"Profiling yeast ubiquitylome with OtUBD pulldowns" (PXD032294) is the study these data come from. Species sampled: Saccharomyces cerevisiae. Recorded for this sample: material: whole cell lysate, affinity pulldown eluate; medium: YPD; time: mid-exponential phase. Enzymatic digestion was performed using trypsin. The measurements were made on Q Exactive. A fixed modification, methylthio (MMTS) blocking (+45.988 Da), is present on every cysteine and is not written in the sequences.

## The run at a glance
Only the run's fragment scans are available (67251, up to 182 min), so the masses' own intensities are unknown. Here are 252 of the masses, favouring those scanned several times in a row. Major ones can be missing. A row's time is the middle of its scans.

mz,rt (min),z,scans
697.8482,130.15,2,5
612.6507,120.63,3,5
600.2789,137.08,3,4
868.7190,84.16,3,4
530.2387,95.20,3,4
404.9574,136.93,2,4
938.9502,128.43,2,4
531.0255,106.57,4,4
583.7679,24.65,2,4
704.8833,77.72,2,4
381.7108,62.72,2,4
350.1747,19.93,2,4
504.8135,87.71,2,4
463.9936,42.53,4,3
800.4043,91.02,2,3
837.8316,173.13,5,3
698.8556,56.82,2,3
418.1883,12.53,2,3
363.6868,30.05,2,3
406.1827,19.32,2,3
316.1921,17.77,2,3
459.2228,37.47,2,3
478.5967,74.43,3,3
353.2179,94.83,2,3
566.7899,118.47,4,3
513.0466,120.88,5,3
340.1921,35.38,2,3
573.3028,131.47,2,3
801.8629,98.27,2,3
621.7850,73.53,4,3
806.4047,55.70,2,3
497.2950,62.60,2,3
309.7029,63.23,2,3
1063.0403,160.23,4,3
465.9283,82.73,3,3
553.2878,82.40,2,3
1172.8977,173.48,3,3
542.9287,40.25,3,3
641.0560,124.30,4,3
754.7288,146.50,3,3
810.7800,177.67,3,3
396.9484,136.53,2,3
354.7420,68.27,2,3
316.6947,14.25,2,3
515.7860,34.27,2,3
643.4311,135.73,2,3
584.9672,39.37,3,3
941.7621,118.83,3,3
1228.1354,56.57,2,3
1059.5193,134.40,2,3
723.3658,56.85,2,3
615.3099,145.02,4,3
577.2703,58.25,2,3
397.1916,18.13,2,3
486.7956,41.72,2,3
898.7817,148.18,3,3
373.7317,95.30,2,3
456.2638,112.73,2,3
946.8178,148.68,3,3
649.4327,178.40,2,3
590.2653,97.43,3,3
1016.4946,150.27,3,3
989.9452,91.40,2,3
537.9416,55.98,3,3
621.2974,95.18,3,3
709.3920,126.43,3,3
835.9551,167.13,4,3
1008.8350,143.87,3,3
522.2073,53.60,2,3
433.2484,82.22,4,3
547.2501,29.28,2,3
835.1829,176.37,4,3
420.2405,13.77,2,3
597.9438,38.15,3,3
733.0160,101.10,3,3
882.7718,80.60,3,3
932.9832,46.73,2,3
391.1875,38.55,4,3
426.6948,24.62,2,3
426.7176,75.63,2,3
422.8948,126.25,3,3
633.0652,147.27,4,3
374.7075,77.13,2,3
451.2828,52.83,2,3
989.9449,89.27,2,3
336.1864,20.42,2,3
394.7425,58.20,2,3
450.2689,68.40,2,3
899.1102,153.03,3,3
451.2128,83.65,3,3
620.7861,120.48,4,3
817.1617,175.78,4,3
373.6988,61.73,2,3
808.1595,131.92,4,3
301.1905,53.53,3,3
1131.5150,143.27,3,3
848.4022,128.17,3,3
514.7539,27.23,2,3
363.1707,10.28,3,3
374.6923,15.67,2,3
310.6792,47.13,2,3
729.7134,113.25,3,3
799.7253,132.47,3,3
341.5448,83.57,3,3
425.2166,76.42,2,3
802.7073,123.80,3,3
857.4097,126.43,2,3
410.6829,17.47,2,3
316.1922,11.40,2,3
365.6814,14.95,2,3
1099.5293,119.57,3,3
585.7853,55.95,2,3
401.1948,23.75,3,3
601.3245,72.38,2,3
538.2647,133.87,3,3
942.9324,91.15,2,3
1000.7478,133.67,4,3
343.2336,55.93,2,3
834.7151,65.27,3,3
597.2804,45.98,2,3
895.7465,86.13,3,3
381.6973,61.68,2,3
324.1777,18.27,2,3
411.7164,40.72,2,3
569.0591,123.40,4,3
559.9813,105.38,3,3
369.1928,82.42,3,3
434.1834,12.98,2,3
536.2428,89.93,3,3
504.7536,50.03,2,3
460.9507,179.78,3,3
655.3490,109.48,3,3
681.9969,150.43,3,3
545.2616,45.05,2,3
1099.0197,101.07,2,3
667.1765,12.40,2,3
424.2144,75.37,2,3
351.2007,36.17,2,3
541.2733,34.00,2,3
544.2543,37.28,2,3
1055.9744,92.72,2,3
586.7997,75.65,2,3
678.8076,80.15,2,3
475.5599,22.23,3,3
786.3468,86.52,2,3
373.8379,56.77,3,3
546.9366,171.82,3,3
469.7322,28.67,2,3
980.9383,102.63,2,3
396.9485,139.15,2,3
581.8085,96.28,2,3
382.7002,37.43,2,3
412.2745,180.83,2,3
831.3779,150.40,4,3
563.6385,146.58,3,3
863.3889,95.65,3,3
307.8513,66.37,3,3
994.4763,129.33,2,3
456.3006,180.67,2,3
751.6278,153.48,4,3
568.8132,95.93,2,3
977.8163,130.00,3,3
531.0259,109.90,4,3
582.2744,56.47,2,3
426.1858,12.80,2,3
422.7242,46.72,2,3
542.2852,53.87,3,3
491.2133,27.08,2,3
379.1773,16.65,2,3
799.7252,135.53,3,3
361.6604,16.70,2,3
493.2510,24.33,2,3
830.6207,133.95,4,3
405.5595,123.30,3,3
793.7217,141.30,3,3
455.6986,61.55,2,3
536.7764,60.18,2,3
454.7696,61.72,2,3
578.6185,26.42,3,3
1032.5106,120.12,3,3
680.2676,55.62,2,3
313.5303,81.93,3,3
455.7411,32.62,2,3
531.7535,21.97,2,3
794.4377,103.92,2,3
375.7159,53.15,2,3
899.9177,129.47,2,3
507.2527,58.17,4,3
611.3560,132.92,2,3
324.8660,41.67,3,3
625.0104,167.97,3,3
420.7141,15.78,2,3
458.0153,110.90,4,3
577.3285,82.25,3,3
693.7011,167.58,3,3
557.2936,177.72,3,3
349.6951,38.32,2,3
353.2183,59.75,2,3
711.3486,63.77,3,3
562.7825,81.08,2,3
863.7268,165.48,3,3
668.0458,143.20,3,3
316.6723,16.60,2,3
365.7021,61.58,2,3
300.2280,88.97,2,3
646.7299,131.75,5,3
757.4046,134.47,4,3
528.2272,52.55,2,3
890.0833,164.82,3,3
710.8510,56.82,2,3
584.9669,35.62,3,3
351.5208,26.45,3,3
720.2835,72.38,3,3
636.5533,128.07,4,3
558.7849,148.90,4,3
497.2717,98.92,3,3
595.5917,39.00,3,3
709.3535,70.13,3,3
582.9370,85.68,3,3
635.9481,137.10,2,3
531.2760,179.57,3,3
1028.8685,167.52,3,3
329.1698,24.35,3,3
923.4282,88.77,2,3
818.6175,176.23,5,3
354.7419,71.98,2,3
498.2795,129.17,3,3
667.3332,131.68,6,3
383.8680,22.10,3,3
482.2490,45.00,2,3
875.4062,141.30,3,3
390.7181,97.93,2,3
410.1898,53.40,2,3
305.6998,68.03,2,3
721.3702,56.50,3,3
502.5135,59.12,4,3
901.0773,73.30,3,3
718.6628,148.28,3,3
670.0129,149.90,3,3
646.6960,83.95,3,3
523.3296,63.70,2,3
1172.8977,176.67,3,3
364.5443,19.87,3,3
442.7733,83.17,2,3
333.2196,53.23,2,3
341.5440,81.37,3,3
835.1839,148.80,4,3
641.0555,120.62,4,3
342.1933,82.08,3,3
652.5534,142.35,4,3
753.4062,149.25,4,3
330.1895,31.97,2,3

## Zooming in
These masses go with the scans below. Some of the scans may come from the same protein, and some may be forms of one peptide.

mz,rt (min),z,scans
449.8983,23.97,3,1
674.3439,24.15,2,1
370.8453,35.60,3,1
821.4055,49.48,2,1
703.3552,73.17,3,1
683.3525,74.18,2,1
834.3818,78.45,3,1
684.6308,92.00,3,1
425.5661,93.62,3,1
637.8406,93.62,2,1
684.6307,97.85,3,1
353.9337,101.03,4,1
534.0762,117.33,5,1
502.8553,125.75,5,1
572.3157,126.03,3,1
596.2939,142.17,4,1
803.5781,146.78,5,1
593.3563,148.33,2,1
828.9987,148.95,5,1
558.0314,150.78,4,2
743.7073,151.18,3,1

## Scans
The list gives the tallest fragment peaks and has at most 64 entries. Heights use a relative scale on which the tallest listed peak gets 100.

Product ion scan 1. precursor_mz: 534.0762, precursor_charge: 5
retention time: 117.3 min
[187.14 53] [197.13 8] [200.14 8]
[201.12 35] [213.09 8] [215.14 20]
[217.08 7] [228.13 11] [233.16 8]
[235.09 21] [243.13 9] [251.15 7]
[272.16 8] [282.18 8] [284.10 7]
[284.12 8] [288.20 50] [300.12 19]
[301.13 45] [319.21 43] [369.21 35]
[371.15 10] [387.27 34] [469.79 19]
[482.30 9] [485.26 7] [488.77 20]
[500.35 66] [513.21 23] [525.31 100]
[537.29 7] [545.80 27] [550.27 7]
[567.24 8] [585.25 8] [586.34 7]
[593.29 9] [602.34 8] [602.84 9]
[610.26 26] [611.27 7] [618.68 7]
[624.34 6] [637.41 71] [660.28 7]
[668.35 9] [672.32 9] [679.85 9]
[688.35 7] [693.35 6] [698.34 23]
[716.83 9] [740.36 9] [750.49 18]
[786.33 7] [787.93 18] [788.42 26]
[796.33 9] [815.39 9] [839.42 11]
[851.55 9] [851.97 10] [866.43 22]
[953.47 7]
ID: YHPDPADPAKELELNFSRPWKR (near certain)
Source protein: Lysine--tRNA ligase, cytoplasmic (KRS1, P15180)
Fragment ions:
mz,ion
301.13,b2
488.77,y7 2+
513.21,b4
537.29,y8-NH3 2+
545.80,y8 2+
586.34,y4
602.34,y9 2+
602.84,y9 2+ M+1
610.26,b5
611.27,b11 2+
624.34,y15 3+
787.93,y12 2+
796.33,b7
851.97,y13 2+

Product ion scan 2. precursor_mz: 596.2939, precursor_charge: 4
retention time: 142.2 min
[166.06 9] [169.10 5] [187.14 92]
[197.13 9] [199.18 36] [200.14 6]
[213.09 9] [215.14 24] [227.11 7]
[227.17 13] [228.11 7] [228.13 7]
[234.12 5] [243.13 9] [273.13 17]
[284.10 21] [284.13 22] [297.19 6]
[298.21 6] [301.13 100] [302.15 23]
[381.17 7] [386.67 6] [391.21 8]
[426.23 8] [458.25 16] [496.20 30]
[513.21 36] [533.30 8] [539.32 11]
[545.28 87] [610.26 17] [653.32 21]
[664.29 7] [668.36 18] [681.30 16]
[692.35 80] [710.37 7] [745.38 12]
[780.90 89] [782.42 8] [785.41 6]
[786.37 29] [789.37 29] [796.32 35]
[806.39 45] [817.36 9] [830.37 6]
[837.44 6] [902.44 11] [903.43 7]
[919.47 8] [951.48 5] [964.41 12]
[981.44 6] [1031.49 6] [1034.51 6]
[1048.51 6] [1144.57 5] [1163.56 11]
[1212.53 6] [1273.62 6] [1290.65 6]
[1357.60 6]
Against scan 1, this peptide measures about 284.20 Da lighter. The peaks in common include scan 1's b2, b4, b5 and b7.
ID: YHPDPADPAKELELNFSRPW (near certain)
Source protein: Lysine--tRNA ligase, cytoplasmic (KRS1, P15180)
Fragment ions:
mz,ion
169.10,int PA
200.14,int AK
213.09,int PD
215.14,int EL-CO
228.13,int LN
243.13,int EL
273.13,a2
297.19,int PAK
301.13,b2
381.17,int PDPA
391.21,int FSR
426.23,int PAKE
458.25,y3
496.20,int PDPAD
513.21,b4
539.32,int PAKEL
545.28,y4
610.26,b5
668.36,int PAKELE
681.30,b6
692.35,y5
785.41,y13-NH3 2+
789.37,y6-NH3
796.32,b7
806.39,y6
902.44,y7-NH3
919.47,y7
964.41,b9
1031.49,y8-NH3
1048.51,y8
1144.57,y9-NH3
1273.62,y10-NH3
1290.65,y10

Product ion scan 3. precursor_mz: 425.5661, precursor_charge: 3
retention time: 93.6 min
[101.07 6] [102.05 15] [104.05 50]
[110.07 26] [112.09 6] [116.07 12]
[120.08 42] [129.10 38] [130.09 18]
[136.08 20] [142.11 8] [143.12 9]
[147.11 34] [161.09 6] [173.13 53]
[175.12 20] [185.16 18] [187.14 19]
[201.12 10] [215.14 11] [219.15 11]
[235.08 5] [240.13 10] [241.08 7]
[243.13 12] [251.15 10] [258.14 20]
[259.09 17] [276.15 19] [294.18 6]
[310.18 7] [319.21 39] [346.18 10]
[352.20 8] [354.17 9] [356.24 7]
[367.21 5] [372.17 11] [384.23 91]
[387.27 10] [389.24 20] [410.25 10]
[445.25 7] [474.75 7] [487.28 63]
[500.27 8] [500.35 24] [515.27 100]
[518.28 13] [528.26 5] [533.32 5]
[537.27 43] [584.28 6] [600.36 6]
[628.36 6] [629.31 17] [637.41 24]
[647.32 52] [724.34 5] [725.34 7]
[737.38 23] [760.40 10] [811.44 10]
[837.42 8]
ID: RINMIEELEK (very likely)
Source protein: Lysine--tRNA ligase, cytoplasmic (KRS1, P15180)
Fragment ions:
mz,ion
102.05,immonium E
104.05,immonium M
112.09,immonium R-NH3
129.10,y1-H2O
130.09,y1-NH3
147.11,y1
258.14,b4 2+
276.15,y2
354.17,int IEE-H2O
356.24,a3
367.21,b3-NH3
372.17,int IEE
384.23,b3
389.24,y3
487.28,a4
500.27,b8 2+
515.27,b4
518.28,y4
600.36,a5
628.36,b5
629.31,y5-H2O
647.32,y5
760.40,y6

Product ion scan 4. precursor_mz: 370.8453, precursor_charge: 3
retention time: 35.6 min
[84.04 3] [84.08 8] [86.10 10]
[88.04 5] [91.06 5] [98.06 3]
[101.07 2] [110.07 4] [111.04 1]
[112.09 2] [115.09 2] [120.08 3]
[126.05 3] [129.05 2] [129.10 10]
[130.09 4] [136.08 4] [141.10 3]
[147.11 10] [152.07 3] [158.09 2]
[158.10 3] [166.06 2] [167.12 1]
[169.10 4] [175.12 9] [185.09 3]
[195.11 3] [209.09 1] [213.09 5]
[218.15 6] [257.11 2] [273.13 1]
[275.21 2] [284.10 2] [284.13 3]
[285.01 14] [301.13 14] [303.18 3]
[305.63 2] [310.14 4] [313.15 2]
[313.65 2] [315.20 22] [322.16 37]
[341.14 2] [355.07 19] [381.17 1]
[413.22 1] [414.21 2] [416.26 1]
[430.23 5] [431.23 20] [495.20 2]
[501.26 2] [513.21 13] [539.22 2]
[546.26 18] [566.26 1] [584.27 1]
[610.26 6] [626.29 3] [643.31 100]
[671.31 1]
Against scan 2, this peptide measures about 1271.63 Da lighter. The peaks in common include that scan's b2, b4 and b5.
ID: YHPDPADPAK (near certain)
Source protein: Lysine--tRNA ligase, cytoplasmic (KRS1, P15180)
Fragment ions:
mz,ion
84.08,immonium K-NH3
88.04,immonium D
110.07,immonium H
129.10,y1-H2O
130.09,y1-NH3
136.08,immonium Y
147.11,y1
158.10,y3 2+
218.15,y2
257.11,b4 2+
273.13,a2
301.13,b2
305.63,b5 2+
310.14,int PDP
315.20,y3
381.17,int PDPA
430.23,y4
495.20,b4-H2O
501.26,y5
513.21,b4
610.26,b5

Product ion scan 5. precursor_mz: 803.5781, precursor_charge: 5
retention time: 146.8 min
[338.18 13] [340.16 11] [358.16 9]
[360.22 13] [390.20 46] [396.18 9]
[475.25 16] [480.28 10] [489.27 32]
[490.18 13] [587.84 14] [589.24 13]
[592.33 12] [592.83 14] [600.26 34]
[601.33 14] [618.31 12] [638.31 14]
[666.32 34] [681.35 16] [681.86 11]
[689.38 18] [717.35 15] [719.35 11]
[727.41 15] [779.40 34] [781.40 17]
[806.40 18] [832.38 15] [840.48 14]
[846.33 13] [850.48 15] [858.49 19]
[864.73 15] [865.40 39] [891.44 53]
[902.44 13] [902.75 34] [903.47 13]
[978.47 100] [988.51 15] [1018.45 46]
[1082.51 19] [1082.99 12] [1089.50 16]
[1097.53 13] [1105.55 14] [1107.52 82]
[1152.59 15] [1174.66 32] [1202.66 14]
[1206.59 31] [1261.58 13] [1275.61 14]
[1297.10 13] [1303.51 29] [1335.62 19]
ID: FIEVETPM(+15.99)MNVIAGGATAKPFITHHNDLDMDMYMR selected as M+2 (toss-up) / FIEVETPMM(+15.99)NVIAGGATAKPFITHHNDLDMDMYMR selected as M+2 (toss-up)
The doubt is over which residue is modified.
Source protein: Lysine--tRNA ligase, cytoplasmic (KRS1, P15180)
Fragment ions for the leading candidate:
mz,ion
358.16,int EVE
390.20,b3
489.27,b4
490.18,int PM(+15.99)MN
600.26,y4
618.31,b5
719.35,b6
846.33,y6
864.73,y23 3+
902.44,y24 3+
1018.45,y16 2+
1082.51,y17 2+
1303.51,y10

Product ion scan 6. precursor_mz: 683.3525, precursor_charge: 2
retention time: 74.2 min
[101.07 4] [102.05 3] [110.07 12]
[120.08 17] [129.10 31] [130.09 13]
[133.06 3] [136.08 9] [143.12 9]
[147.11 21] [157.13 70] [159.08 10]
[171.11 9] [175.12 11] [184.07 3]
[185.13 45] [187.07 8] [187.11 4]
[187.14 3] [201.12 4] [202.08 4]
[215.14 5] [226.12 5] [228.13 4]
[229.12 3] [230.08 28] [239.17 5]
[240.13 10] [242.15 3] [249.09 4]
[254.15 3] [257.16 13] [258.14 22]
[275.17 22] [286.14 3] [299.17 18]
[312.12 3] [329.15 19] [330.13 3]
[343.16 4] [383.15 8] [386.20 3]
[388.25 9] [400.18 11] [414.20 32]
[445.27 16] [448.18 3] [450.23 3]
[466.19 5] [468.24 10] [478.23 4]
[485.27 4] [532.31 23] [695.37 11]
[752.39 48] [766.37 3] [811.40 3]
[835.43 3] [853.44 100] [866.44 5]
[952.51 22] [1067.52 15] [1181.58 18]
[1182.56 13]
ID: ALNDVTGYSGIQK (near certain)
Source protein: Sensitive to high expression protein 9, mitochondrial (SHE9, Q04172)
Fragment ions:
mz,ion
101.07,immonium Q
129.10,y1-H2O
130.09,y1-NH3
136.08,immonium Y
143.12,int GI-CO
147.11,y1
157.13,a2
159.08,int TG
171.11,int GI
185.13,b2
201.12,int VT
202.08,int ND-CO
228.13,int LN
230.08,int ND
242.15,int IQ
257.16,y2-H2O
258.14,y2-NH3
275.17,y2
299.17,b3
329.15,int NDV
343.16,int LND
386.20,a4
388.25,y3
414.20,b4
445.27,y4
468.24,y9-NH3 2+
532.31,y5
695.37,y6
752.39,y7
835.43,y8-H2O
853.44,y8
952.51,y9
1067.52,y10
1181.58,y11

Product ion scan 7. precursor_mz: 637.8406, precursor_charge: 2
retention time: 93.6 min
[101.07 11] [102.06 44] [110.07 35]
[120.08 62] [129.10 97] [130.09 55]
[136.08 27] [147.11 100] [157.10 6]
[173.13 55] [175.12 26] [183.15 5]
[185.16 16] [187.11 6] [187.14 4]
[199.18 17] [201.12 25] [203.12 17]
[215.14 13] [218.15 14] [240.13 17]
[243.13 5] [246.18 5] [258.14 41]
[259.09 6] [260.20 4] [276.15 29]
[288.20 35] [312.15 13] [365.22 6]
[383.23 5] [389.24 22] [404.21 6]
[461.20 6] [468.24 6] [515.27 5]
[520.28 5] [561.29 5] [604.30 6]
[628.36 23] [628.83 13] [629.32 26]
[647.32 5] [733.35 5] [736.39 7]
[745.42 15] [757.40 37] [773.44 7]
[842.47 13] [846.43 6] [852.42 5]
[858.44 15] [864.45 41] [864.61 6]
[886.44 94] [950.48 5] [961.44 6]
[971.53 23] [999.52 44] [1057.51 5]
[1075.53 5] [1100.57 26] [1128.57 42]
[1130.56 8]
The same neutral mass as scan 3, in a different charge state and at about the same time. The peaks in common include scan 3's b4, b5, y1, y2, y3 and y5.
ID: RINMIEELEK (near certain)
Source protein: Lysine--tRNA ligase, cytoplasmic (KRS1, P15180)
Fragment ions:
mz,ion
102.06,immonium E
129.10,y1-H2O
130.09,y1-NH3
147.11,y1
215.14,int IE-CO
243.13,int IE
258.14,y2-H2O
259.09,int EE
276.15,y2
389.24,y3
515.27,b4
628.36,b5
629.32,prec-NH3 2+
647.32,y5
757.40,b6
858.44,a7
886.44,b7
971.53,a8
999.52,b8
1100.57,y9-H2O
1128.57,b9

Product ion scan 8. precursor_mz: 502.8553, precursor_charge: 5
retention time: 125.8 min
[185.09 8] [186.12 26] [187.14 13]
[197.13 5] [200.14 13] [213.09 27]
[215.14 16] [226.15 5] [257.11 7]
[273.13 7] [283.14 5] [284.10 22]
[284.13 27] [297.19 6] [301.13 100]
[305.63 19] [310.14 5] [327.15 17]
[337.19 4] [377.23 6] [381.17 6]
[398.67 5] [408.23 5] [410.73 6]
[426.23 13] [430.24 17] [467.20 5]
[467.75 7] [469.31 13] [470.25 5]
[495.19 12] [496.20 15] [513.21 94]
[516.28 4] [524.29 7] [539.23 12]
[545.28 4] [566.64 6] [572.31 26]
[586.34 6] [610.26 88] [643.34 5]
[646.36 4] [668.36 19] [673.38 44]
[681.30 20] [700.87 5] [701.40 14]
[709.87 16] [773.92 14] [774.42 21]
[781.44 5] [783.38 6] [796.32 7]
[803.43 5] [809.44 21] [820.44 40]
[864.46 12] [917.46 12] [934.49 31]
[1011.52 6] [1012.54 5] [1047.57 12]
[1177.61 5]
Relative to scan 2, the neutral mass is about 128.09 Da heavier. Recurring here: that scan's b2, b4, b5, b6 and b7. Shifted by that mass: that scan's y3 to 586.34 (y4 here), y4 to 673.38 (y5 here), y5 to 820.44 (y6 here), y6 to 934.49 (y7 here), y7 to 1047.57 (y8 here).
ID: YHPDPADPAKELELNFSRPWK (near certain)
Source protein: Lysine--tRNA ligase, cytoplasmic (KRS1, P15180)
Fragment ions:
mz,ion
185.09,int PD-CO
200.14,int AK
213.09,int PD
257.11,b4 2+
273.13,a2
297.19,int PAK
301.13,b2
305.63,b5 2+
310.14,int PDP
337.19,y5 2+
381.17,int PDPA
398.67,b7 2+
410.73,y6 2+
426.23,int PAKE
430.24,y3
467.75,y7 2+
495.19,b4-H2O
496.20,int PDPAD
513.21,b4
516.28,y12 3+
524.29,y8 2+
572.31,y14 3+
586.34,y4
610.26,b5
668.36,int PAKELE
673.38,y5
681.30,b6
700.87,y11-H2O 2+
709.87,y11 2+
773.92,y12 2+
774.42,y12 2+ M+1
796.32,b7
809.44,y13 2+
820.44,y6
917.46,y7-NH3
934.49,y7
1047.57,y8

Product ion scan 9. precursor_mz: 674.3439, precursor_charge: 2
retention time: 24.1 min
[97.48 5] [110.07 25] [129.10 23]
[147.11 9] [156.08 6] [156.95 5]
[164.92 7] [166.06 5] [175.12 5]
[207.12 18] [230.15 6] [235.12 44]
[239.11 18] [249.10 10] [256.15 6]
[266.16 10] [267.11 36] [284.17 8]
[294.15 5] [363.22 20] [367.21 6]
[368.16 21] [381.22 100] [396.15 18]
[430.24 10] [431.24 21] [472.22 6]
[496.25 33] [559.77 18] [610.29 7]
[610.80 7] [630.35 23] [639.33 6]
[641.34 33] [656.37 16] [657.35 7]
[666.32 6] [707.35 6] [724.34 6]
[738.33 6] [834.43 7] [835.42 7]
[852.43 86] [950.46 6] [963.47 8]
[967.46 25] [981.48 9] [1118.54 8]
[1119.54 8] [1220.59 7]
ID: KTHEPNPYPHK (near certain)
Source protein: Lysine--tRNA ligase, cytoplasmic (KRS1, P15180)
Fragment ions:
mz,ion
110.07,immonium H
129.10,y1-H2O
147.11,y1
207.12,int PH-CO
230.15,b2
235.12,int PH
239.11,int TH
249.10,int HE-H2O
266.16,y2-H2O
267.11,int HE
284.17,y2
363.22,y3-H2O
367.21,b3
368.16,int THE
381.22,y3
472.22,int PNPY
496.25,b4
559.77,y9 2+
610.29,y10 2+
641.34,y5
707.35,b6
835.42,y7-NH3
852.43,y7
963.47,y8-H2O
967.46,b8
981.48,y8
1118.54,y9
1119.54,y9 M+1

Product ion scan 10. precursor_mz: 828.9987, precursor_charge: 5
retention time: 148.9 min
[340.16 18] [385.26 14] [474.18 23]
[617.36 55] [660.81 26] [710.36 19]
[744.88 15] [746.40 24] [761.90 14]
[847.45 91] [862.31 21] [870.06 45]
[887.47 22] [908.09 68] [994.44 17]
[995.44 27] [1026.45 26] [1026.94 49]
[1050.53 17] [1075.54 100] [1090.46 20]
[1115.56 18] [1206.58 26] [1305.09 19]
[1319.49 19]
ID: KFIEVETPMMNVIAGGATAKPFITHHNDLDM(+15.99)DMYMR selected as M+1 (toss-up) / KFIEVETPMMNVIAGGATAKPFITHHNDLDMDM(+15.99)YMR selected as M+1 (long shot) / KFIEVETPMMNVIAGGATAKPFITHHNDLDMDMYM(+15.99)R selected as M+1 (long shot)
The doubt is over which residue is modified.
Source protein: Lysine--tRNA ligase, cytoplasmic (KRS1, P15180)
Fragment ions for the leading candidate:
mz,ion
474.18,int PMMN
617.36,b5
660.81,b11 2+
710.36,b12 2+
746.40,b6
847.45,b7
862.31,y6
870.06,y23 3+
994.44,y16-CH4SO 2+
1026.45,y16 2+
1026.94,y16 2+ M+1
1075.54,b9
1206.58,b10
1319.49,y10

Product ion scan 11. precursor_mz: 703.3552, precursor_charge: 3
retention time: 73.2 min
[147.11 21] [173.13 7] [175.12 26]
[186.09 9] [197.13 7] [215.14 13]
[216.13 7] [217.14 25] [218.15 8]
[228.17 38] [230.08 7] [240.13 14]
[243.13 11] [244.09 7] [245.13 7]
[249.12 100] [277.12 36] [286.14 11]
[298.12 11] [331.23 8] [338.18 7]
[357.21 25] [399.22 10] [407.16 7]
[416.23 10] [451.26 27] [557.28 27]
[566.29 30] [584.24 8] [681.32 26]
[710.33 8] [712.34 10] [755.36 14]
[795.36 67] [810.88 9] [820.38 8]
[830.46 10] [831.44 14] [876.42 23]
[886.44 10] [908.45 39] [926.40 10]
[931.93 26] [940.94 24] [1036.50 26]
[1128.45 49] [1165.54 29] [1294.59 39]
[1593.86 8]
ID: VKEIESKEEQLNDDLYR (near certain)
Source protein: Sensitive to high expression protein 9, mitochondrial (SHE9, Q04172)
Fragment ions:
mz,ion
175.12,y1
215.14,int EI-CO
216.13,int SK
228.17,b2
230.08,int ND
243.13,int EI
338.18,y2
357.21,b3
399.22,b7-NH3 2+
451.26,y3
566.29,y4
681.32,y5
755.36,y12 2+
795.36,y6
810.88,y13-H2O 2+
820.38,b14-H2O 2+
876.42,y14 2+
908.45,y7
931.93,y15-H2O 2+
940.94,y15 2+
1036.50,y8
1165.54,y9
1294.59,y10

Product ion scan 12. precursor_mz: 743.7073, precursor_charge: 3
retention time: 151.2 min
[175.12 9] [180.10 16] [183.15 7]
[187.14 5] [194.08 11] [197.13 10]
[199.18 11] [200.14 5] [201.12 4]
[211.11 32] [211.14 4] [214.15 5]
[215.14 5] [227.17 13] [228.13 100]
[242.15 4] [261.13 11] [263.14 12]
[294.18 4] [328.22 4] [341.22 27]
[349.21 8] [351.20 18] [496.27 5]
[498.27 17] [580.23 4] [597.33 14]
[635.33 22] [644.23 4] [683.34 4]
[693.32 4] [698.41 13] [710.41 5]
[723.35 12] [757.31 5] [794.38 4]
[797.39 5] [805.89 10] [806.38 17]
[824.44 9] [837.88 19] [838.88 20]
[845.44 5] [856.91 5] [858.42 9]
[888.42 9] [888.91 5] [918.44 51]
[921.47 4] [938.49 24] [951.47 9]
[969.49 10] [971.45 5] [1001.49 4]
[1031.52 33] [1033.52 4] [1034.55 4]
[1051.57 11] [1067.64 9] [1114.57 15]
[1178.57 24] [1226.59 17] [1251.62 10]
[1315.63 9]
ID: VQLLTPCLHM(+15.99)LPADHFGFK (near certain)
Source protein: Lysine--tRNA ligase, cytoplasmic (KRS1, P15180)
Fragment ions:
mz,ion
183.15,int LP-CO
187.14,int LT-CO
197.13,int LT-H2O
199.18,int LL-CO
200.14,a2
211.11,b2-NH3
211.14,int LP
214.15,int QL-CO
215.14,int LT
227.17,int LL
228.13,b2
242.15,int QL
261.13,int M(+15.99)L
294.18,y2
328.22,int LLT
341.22,b3
351.20,y3
498.27,y4
635.33,y5
644.23,int PCLHM(+15.99)
757.31,int PCLHM(+15.99)L
805.89,y14-CH4SO 2+
837.88,y14 2+
888.42,y15 2+
918.44,y8
969.49,y17-CH4SO 2+
1001.49,y17 2+
1031.52,y9
1033.52,b9-H2O
1114.57,y10-CH4SO
1178.57,y10
1251.62,y11-CH4SO
1315.63,y11

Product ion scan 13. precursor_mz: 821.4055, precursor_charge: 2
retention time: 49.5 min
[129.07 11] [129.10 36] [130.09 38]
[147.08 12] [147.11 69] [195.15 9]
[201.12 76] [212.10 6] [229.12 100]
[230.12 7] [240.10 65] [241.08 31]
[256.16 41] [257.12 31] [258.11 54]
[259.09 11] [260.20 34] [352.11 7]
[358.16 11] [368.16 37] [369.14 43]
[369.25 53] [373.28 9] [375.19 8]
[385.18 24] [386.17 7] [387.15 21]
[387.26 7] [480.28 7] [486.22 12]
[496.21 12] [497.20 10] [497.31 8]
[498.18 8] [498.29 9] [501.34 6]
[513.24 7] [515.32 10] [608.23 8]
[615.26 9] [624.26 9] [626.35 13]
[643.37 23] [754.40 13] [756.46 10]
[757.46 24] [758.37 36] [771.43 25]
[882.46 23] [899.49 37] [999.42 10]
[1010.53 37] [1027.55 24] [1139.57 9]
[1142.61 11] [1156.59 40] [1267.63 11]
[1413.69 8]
ID: no peptide assigned

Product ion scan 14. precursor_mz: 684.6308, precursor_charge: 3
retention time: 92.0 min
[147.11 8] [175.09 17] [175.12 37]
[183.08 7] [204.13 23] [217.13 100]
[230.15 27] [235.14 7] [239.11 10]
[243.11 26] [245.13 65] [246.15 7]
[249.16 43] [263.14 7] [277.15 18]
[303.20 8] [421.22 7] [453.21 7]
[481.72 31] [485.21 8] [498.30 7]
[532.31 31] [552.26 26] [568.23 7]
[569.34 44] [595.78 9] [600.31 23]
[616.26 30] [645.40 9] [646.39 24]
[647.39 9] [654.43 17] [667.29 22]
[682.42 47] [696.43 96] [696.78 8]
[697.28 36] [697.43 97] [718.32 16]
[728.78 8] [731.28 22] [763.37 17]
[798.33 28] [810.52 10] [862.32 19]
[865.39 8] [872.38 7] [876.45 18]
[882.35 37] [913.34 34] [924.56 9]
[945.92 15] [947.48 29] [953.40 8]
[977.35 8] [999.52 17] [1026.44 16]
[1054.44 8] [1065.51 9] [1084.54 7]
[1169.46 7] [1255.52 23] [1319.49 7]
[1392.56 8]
ID: PFITHHNDLDMDMYM(+15.99)R (very likely) / PFITHHNDLDMDM(+15.99)YMR (long shot)
The doubt is over which residue is modified.
Source protein: Lysine--tRNA ligase, cytoplasmic (KRS1, P15180)
Fragment ions for the leading candidate:
mz,ion
175.12,y1
217.13,a2
243.11,y3 2+
245.13,b2
421.22,y3-CH4SO
481.72,b8 2+
485.21,y3
552.26,y4-CH4SO
595.78,b10 2+
616.26,y4
667.29,y5-CH4SO
696.78,y11-CH4SO 2+
728.78,y11 2+
731.28,y5
798.33,y6-CH4SO
862.32,y6
977.35,y7
1026.44,prec 2+
1319.49,y10
1392.56,y11-CH4SO

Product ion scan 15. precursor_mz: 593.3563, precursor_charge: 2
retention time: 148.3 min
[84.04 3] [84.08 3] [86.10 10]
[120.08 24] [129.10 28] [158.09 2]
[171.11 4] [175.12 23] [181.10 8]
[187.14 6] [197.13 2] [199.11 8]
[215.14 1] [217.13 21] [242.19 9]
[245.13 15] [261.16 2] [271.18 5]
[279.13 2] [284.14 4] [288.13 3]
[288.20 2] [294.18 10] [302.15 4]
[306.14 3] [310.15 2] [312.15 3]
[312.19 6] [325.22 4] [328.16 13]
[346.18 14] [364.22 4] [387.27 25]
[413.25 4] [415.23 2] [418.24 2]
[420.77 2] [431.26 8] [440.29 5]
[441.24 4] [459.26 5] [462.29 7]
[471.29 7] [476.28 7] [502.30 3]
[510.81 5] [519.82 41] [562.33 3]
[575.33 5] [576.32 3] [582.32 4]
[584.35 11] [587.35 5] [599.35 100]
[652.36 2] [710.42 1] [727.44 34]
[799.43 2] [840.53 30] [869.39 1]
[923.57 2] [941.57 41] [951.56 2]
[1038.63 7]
ID: FPTLKPDVLR (near certain)
Source protein: Lysine--tRNA ligase, cytoplasmic (KRS1, P15180)
Fragment ions:
mz,ion
84.08,immonium K-NH3
86.10,immonium L/I
120.08,immonium F
158.09,y1-NH3
171.11,int PT-CO
175.12,y1
181.10,int PT-H2O
187.14,int TL-CO
197.13,int TL-H2O
199.11,int PT
215.14,int TL
217.13,a2
242.19,int LK
245.13,b2
271.18,y2-NH3
288.20,y2
294.18,b5 2+
312.15,int PDV
312.19,int PTL
328.16,b3-H2O
346.18,b3
364.22,y6 2+
387.27,y3
420.77,y7 2+
431.26,a4
440.29,int PTLK
441.24,b4-H2O
459.26,b4
462.29,y8-H2O 2+
471.29,y8 2+
502.30,y4
510.81,y9-H2O 2+
519.82,y9 2+
582.32,y5-NH3
584.35,prec-H2O 2+
587.35,b5
599.35,y5
652.36,int PTLKPD
710.42,y6-NH3
727.44,y6
799.43,b7
840.53,y7
923.57,y8-H2O
941.57,y8
1038.63,y9

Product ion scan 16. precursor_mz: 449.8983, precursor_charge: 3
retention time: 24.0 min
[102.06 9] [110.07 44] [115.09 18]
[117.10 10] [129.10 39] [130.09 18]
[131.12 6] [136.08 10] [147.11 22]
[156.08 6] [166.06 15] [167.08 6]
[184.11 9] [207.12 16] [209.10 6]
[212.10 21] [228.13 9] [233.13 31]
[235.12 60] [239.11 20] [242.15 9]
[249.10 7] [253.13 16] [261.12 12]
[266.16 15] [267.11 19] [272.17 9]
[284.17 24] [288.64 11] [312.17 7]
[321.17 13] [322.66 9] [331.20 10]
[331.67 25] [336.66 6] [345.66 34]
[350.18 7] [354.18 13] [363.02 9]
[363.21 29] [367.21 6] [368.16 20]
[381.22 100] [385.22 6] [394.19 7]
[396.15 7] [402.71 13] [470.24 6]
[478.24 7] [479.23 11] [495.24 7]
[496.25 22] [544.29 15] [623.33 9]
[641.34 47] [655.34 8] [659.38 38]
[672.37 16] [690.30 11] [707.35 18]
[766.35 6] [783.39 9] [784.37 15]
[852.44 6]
Same neutral mass as scan 9, in a different charge state and at about the same time. The peaks in common include that scan's b3, b4, b6, y1, y2, y3, y5 and y7.
ID: KTHEPNPYPHK (near certain)
Source protein: Lysine--tRNA ligase, cytoplasmic (KRS1, P15180)
Fragment ions:
mz,ion
102.06,immonium E
110.07,immonium H
129.10,y1-H2O
130.09,y1-NH3
136.08,immonium Y
147.11,y1
184.11,b3 2+
207.12,int PH-CO
212.10,int PN
233.13,int PY-CO
235.12,int PH
239.11,int TH
249.10,int HE-H2O
261.12,int PY
266.16,y2-H2O
267.11,int HE
284.17,y2
288.64,b5-NH3 2+
321.17,y5 2+
345.66,b6-NH3 2+
350.18,b3-NH3
354.18,b6 2+
363.21,y3-H2O
367.21,b3
368.16,int THE
381.22,y3
394.19,b7-NH3 2+
402.71,b7 2+
478.24,b4-H2O
479.23,b4-NH3
495.24,int PYPH
496.25,b4
544.29,y4
641.34,y5
707.35,b6
852.44,y7

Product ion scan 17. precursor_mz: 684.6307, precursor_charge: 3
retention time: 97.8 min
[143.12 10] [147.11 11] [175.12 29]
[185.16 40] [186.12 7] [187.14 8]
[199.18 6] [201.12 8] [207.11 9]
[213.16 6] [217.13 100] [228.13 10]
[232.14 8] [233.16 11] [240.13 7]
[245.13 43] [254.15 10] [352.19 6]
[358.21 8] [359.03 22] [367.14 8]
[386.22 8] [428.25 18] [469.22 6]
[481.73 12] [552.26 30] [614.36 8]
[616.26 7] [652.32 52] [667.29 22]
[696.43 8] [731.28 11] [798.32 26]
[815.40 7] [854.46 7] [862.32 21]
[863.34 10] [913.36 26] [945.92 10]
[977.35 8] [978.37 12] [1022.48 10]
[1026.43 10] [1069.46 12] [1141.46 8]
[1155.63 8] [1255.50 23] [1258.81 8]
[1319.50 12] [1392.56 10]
Same precursor as scan 14, but 6 min later. A modification may sit on another residue here, which would move the fragments between the two sites. The peaks in common include that scan's b2, b8 2+, y1, y4, y5, y6, y7 and y10.
ID: PFITHHNDLDMDM(+15.99)YMR (very likely) / PFITHHNDLDMDMYM(+15.99)R (long shot)
The doubt is over which residue is modified.
Source protein: Lysine--tRNA ligase, cytoplasmic (KRS1, P15180)
Fragment ions for the leading candidate:
mz,ion
175.12,y1
217.13,a2
245.13,b2
352.19,int ITH
358.21,b3
469.22,y3
481.73,b8 2+
552.26,y4-CH4SO
616.26,y4
667.29,y5-CH4SO
731.28,y5
798.32,y6-CH4SO
862.32,y6
913.36,y7-CH4SO
977.35,y7
1026.43,y8-CH4SO
1141.46,y9-CH4SO
1255.50,y10-CH4SO
1319.50,y10
1392.56,y11-CH4SO

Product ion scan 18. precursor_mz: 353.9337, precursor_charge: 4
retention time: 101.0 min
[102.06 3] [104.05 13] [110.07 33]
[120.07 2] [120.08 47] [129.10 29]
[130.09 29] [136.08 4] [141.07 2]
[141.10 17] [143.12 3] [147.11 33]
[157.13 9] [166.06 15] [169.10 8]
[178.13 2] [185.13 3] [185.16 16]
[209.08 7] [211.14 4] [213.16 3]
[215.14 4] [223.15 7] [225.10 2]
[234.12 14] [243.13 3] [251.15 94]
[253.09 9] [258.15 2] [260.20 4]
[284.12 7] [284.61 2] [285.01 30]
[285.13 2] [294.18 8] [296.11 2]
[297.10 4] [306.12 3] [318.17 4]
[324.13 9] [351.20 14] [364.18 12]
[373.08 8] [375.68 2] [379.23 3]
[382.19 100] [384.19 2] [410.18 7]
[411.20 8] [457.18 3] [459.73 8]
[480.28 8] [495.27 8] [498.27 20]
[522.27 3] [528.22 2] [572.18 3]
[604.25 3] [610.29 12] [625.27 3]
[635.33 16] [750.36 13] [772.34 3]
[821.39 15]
Against scan 12, this peptide measures about 816.39 Da lighter. The peaks in common include that scan's y2, y3, y4 and y5.
ID: LHMLPADHFGFK (near certain)
Source protein: Lysine--tRNA ligase, cytoplasmic (KRS1, P15180)
Fragment ions:
mz,ion
104.05,immonium M
110.07,immonium H
120.08,immonium F
129.10,y1-H2O
130.09,y1-NH3
141.10,int PA-CO
147.11,y1
169.10,int PA
211.14,int LP
223.15,a2
225.10,int DH-CO
251.15,b2
253.09,int DH
284.12,int PAD
294.18,y2
318.17,y5 2+
324.13,int ADH
351.20,y3
364.18,b3-H2O
375.68,y6 2+
382.19,b3
411.20,y7 2+
457.18,int DHFG
459.73,y8 2+
495.27,b4
498.27,y4
625.27,int PADHFG
635.33,y5
750.36,y6
821.39,y7

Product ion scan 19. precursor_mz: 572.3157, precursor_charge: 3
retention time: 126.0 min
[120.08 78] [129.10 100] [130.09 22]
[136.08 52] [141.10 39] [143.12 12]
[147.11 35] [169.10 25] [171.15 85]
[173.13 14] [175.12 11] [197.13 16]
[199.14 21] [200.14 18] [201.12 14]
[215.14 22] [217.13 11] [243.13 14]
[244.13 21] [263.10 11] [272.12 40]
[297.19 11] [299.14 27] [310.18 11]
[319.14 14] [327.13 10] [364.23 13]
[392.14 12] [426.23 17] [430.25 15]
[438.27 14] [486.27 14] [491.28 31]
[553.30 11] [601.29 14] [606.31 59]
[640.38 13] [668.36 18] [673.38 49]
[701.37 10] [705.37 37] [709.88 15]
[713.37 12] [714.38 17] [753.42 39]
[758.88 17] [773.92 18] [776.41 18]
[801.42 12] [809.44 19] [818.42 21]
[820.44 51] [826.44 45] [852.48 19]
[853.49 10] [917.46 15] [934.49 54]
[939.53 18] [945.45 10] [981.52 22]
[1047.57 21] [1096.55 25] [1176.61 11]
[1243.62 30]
Compared with scan 8, the neutral mass is about 795.31 Da lighter. Recurring here: that scan's y3, y5, y6, y7, y8, y11 2+, y12 2+ and y13 2+.
ID: PAKELELNFSRPWK (near certain)
Source protein: Lysine--tRNA ligase, cytoplasmic (KRS1, P15180)
Fragment ions:
mz,ion
120.08,immonium F
129.10,y1-H2O
130.09,y1-NH3
141.10,a2
147.11,y1
169.10,b2
297.19,b3
426.23,b4
430.25,y3
668.36,b6
673.38,y5
701.37,y11-NH3 2+
709.88,y11 2+
773.92,y12 2+
809.44,y13 2+
820.44,y6
917.46,y7-NH3
934.49,y7
1047.57,y8
1176.61,y9

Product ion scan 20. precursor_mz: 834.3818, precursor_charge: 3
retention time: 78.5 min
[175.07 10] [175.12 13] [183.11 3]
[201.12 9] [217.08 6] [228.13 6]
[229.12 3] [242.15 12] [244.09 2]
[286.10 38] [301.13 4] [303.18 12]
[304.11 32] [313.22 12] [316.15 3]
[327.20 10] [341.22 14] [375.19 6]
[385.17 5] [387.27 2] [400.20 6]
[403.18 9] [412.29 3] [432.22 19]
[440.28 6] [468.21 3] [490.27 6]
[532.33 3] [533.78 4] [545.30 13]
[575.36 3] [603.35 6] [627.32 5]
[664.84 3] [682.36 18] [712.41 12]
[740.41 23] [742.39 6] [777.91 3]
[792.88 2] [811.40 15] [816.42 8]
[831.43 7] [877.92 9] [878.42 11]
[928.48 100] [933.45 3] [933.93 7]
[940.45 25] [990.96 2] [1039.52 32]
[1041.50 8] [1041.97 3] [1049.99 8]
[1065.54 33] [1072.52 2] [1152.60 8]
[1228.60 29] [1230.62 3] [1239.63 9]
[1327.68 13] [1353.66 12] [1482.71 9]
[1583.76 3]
ID: SSEVTDQGNTENSIVEEHIEQR (near certain)
Source protein: Sensitive to high expression protein 9, mitochondrial (SHE9, Q04172)
Fragment ions:
mz,ion
175.07,b2
175.12,y1
183.11,int VT-H2O
201.12,int VT
217.08,int SE
229.12,int EV
244.09,int DQ
286.10,b3-H2O
303.18,y2
304.11,b3
316.15,int SEV
385.17,b4-H2O
403.18,b4
432.22,y3
545.30,y4
682.36,y5
811.40,y6
877.92,y15 2+
933.45,y16-NH3 2+
940.45,y7
990.96,y17-NH3 2+
1039.52,y8
1049.99,y18 2+
1152.60,y9
1239.63,y10
1353.66,y11
1482.71,y12
1583.76,y13

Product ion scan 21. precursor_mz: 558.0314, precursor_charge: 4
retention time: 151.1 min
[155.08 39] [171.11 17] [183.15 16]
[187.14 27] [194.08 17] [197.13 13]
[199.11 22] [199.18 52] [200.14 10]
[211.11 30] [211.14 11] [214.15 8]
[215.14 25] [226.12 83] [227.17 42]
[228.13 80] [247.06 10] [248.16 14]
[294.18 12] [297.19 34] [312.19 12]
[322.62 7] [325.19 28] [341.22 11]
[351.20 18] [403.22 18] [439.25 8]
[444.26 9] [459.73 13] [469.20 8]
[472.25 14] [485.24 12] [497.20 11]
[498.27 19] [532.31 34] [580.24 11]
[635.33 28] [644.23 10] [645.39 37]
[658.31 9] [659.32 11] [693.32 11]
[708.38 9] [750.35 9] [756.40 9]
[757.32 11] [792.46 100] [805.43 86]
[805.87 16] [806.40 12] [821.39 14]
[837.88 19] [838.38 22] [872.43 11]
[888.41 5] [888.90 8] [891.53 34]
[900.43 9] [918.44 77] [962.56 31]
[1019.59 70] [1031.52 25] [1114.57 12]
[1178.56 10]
The same neutral mass as scan 12, at another charge and at about the same time. Recurring here: scan 12's y3, y4, y5, y8, y9, y10, y14 2+ and y15 2+.
ID: VQLLTPCLHM(+15.99)LPADHFGFK (near certain)
Source protein: Lysine--tRNA ligase, cytoplasmic (KRS1, P15180)
Fragment ions:
mz,ion
200.14,a2
211.11,b2-NH3
228.13,b2
294.18,y2
312.19,int LTP
341.22,b3
351.20,y3
459.73,y8 2+
497.20,int PCLH
498.27,y4
635.33,y5
644.23,int PCLHM(+15.99)
658.31,y11 2+
750.35,y6
821.39,y7
837.88,y14 2+
838.38,y14 2+ M+1
888.41,y15 2+
888.90,y15 2+ M+1
900.43,y8-H2O
918.44,y8
1031.52,y9
1114.57,y10-CH4SO
1178.56,y10

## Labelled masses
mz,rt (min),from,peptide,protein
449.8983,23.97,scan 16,KTHEPNPYPHK,KRS1
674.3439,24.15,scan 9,KTHEPNPYPHK,KRS1
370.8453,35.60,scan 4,YHPDPADPAK,KRS1
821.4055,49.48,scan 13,not assigned,-
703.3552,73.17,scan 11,VKEIESKEEQLNDDLYR,SHE9
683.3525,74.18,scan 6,ALNDVTGYSGIQK,SHE9
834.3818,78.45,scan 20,SSEVTDQGNTENSIVEEHIEQR,SHE9
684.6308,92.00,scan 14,PFITHHNDLDMDMYM(+15.99)R (site uncertain),KRS1
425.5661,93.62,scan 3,RINMIEELEK,KRS1
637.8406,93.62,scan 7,RINMIEELEK,KRS1
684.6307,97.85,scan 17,PFITHHNDLDMDM(+15.99)YMR (site uncertain),KRS1
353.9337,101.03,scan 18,LHMLPADHFGFK,KRS1
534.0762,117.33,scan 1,YHPDPADPAKELELNFSRPWKR,KRS1
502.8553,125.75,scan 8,YHPDPADPAKELELNFSRPWK,KRS1
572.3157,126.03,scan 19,PAKELELNFSRPWK,KRS1
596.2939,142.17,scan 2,YHPDPADPAKELELNFSRPW,KRS1
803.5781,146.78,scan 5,FIEVETPM(+15.99)MNVIAGGATAKPFITHHNDLDMDMYMR selected as M+2 (site uncertain),KRS1
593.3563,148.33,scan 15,FPTLKPDVLR,KRS1
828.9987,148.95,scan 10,KFIEVETPMMNVIAGGATAKPFITHHNDLDM(+15.99)DMYMR selected as M+1 (site uncertain),KRS1
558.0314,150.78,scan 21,VQLLTPCLHM(+15.99)LPADHFGFK,KRS1
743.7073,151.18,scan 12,VQLLTPCLHM(+15.99)LPADHFGFK,KRS1

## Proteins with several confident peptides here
- Scans 1, 2, 3, 4, 5, 7, 8, 9, 10, 12, 14, 15, 16, 17, 18, 19 and 21: 13 peptides of Lysine--tRNA ligase, cytoplasmic (KRS1, P15180). These scans cover residues 86-96, 206-224, 265-300, 376-406 and 573-582 of its 591 residues.
- Scans 6, 11 and 20: 3 peptides of Sensitive to high expression protein 9, mitochondrial (SHE9, Q04172). These scans cover residues 168-180, 259-275 and 356-377 of its 456 residues.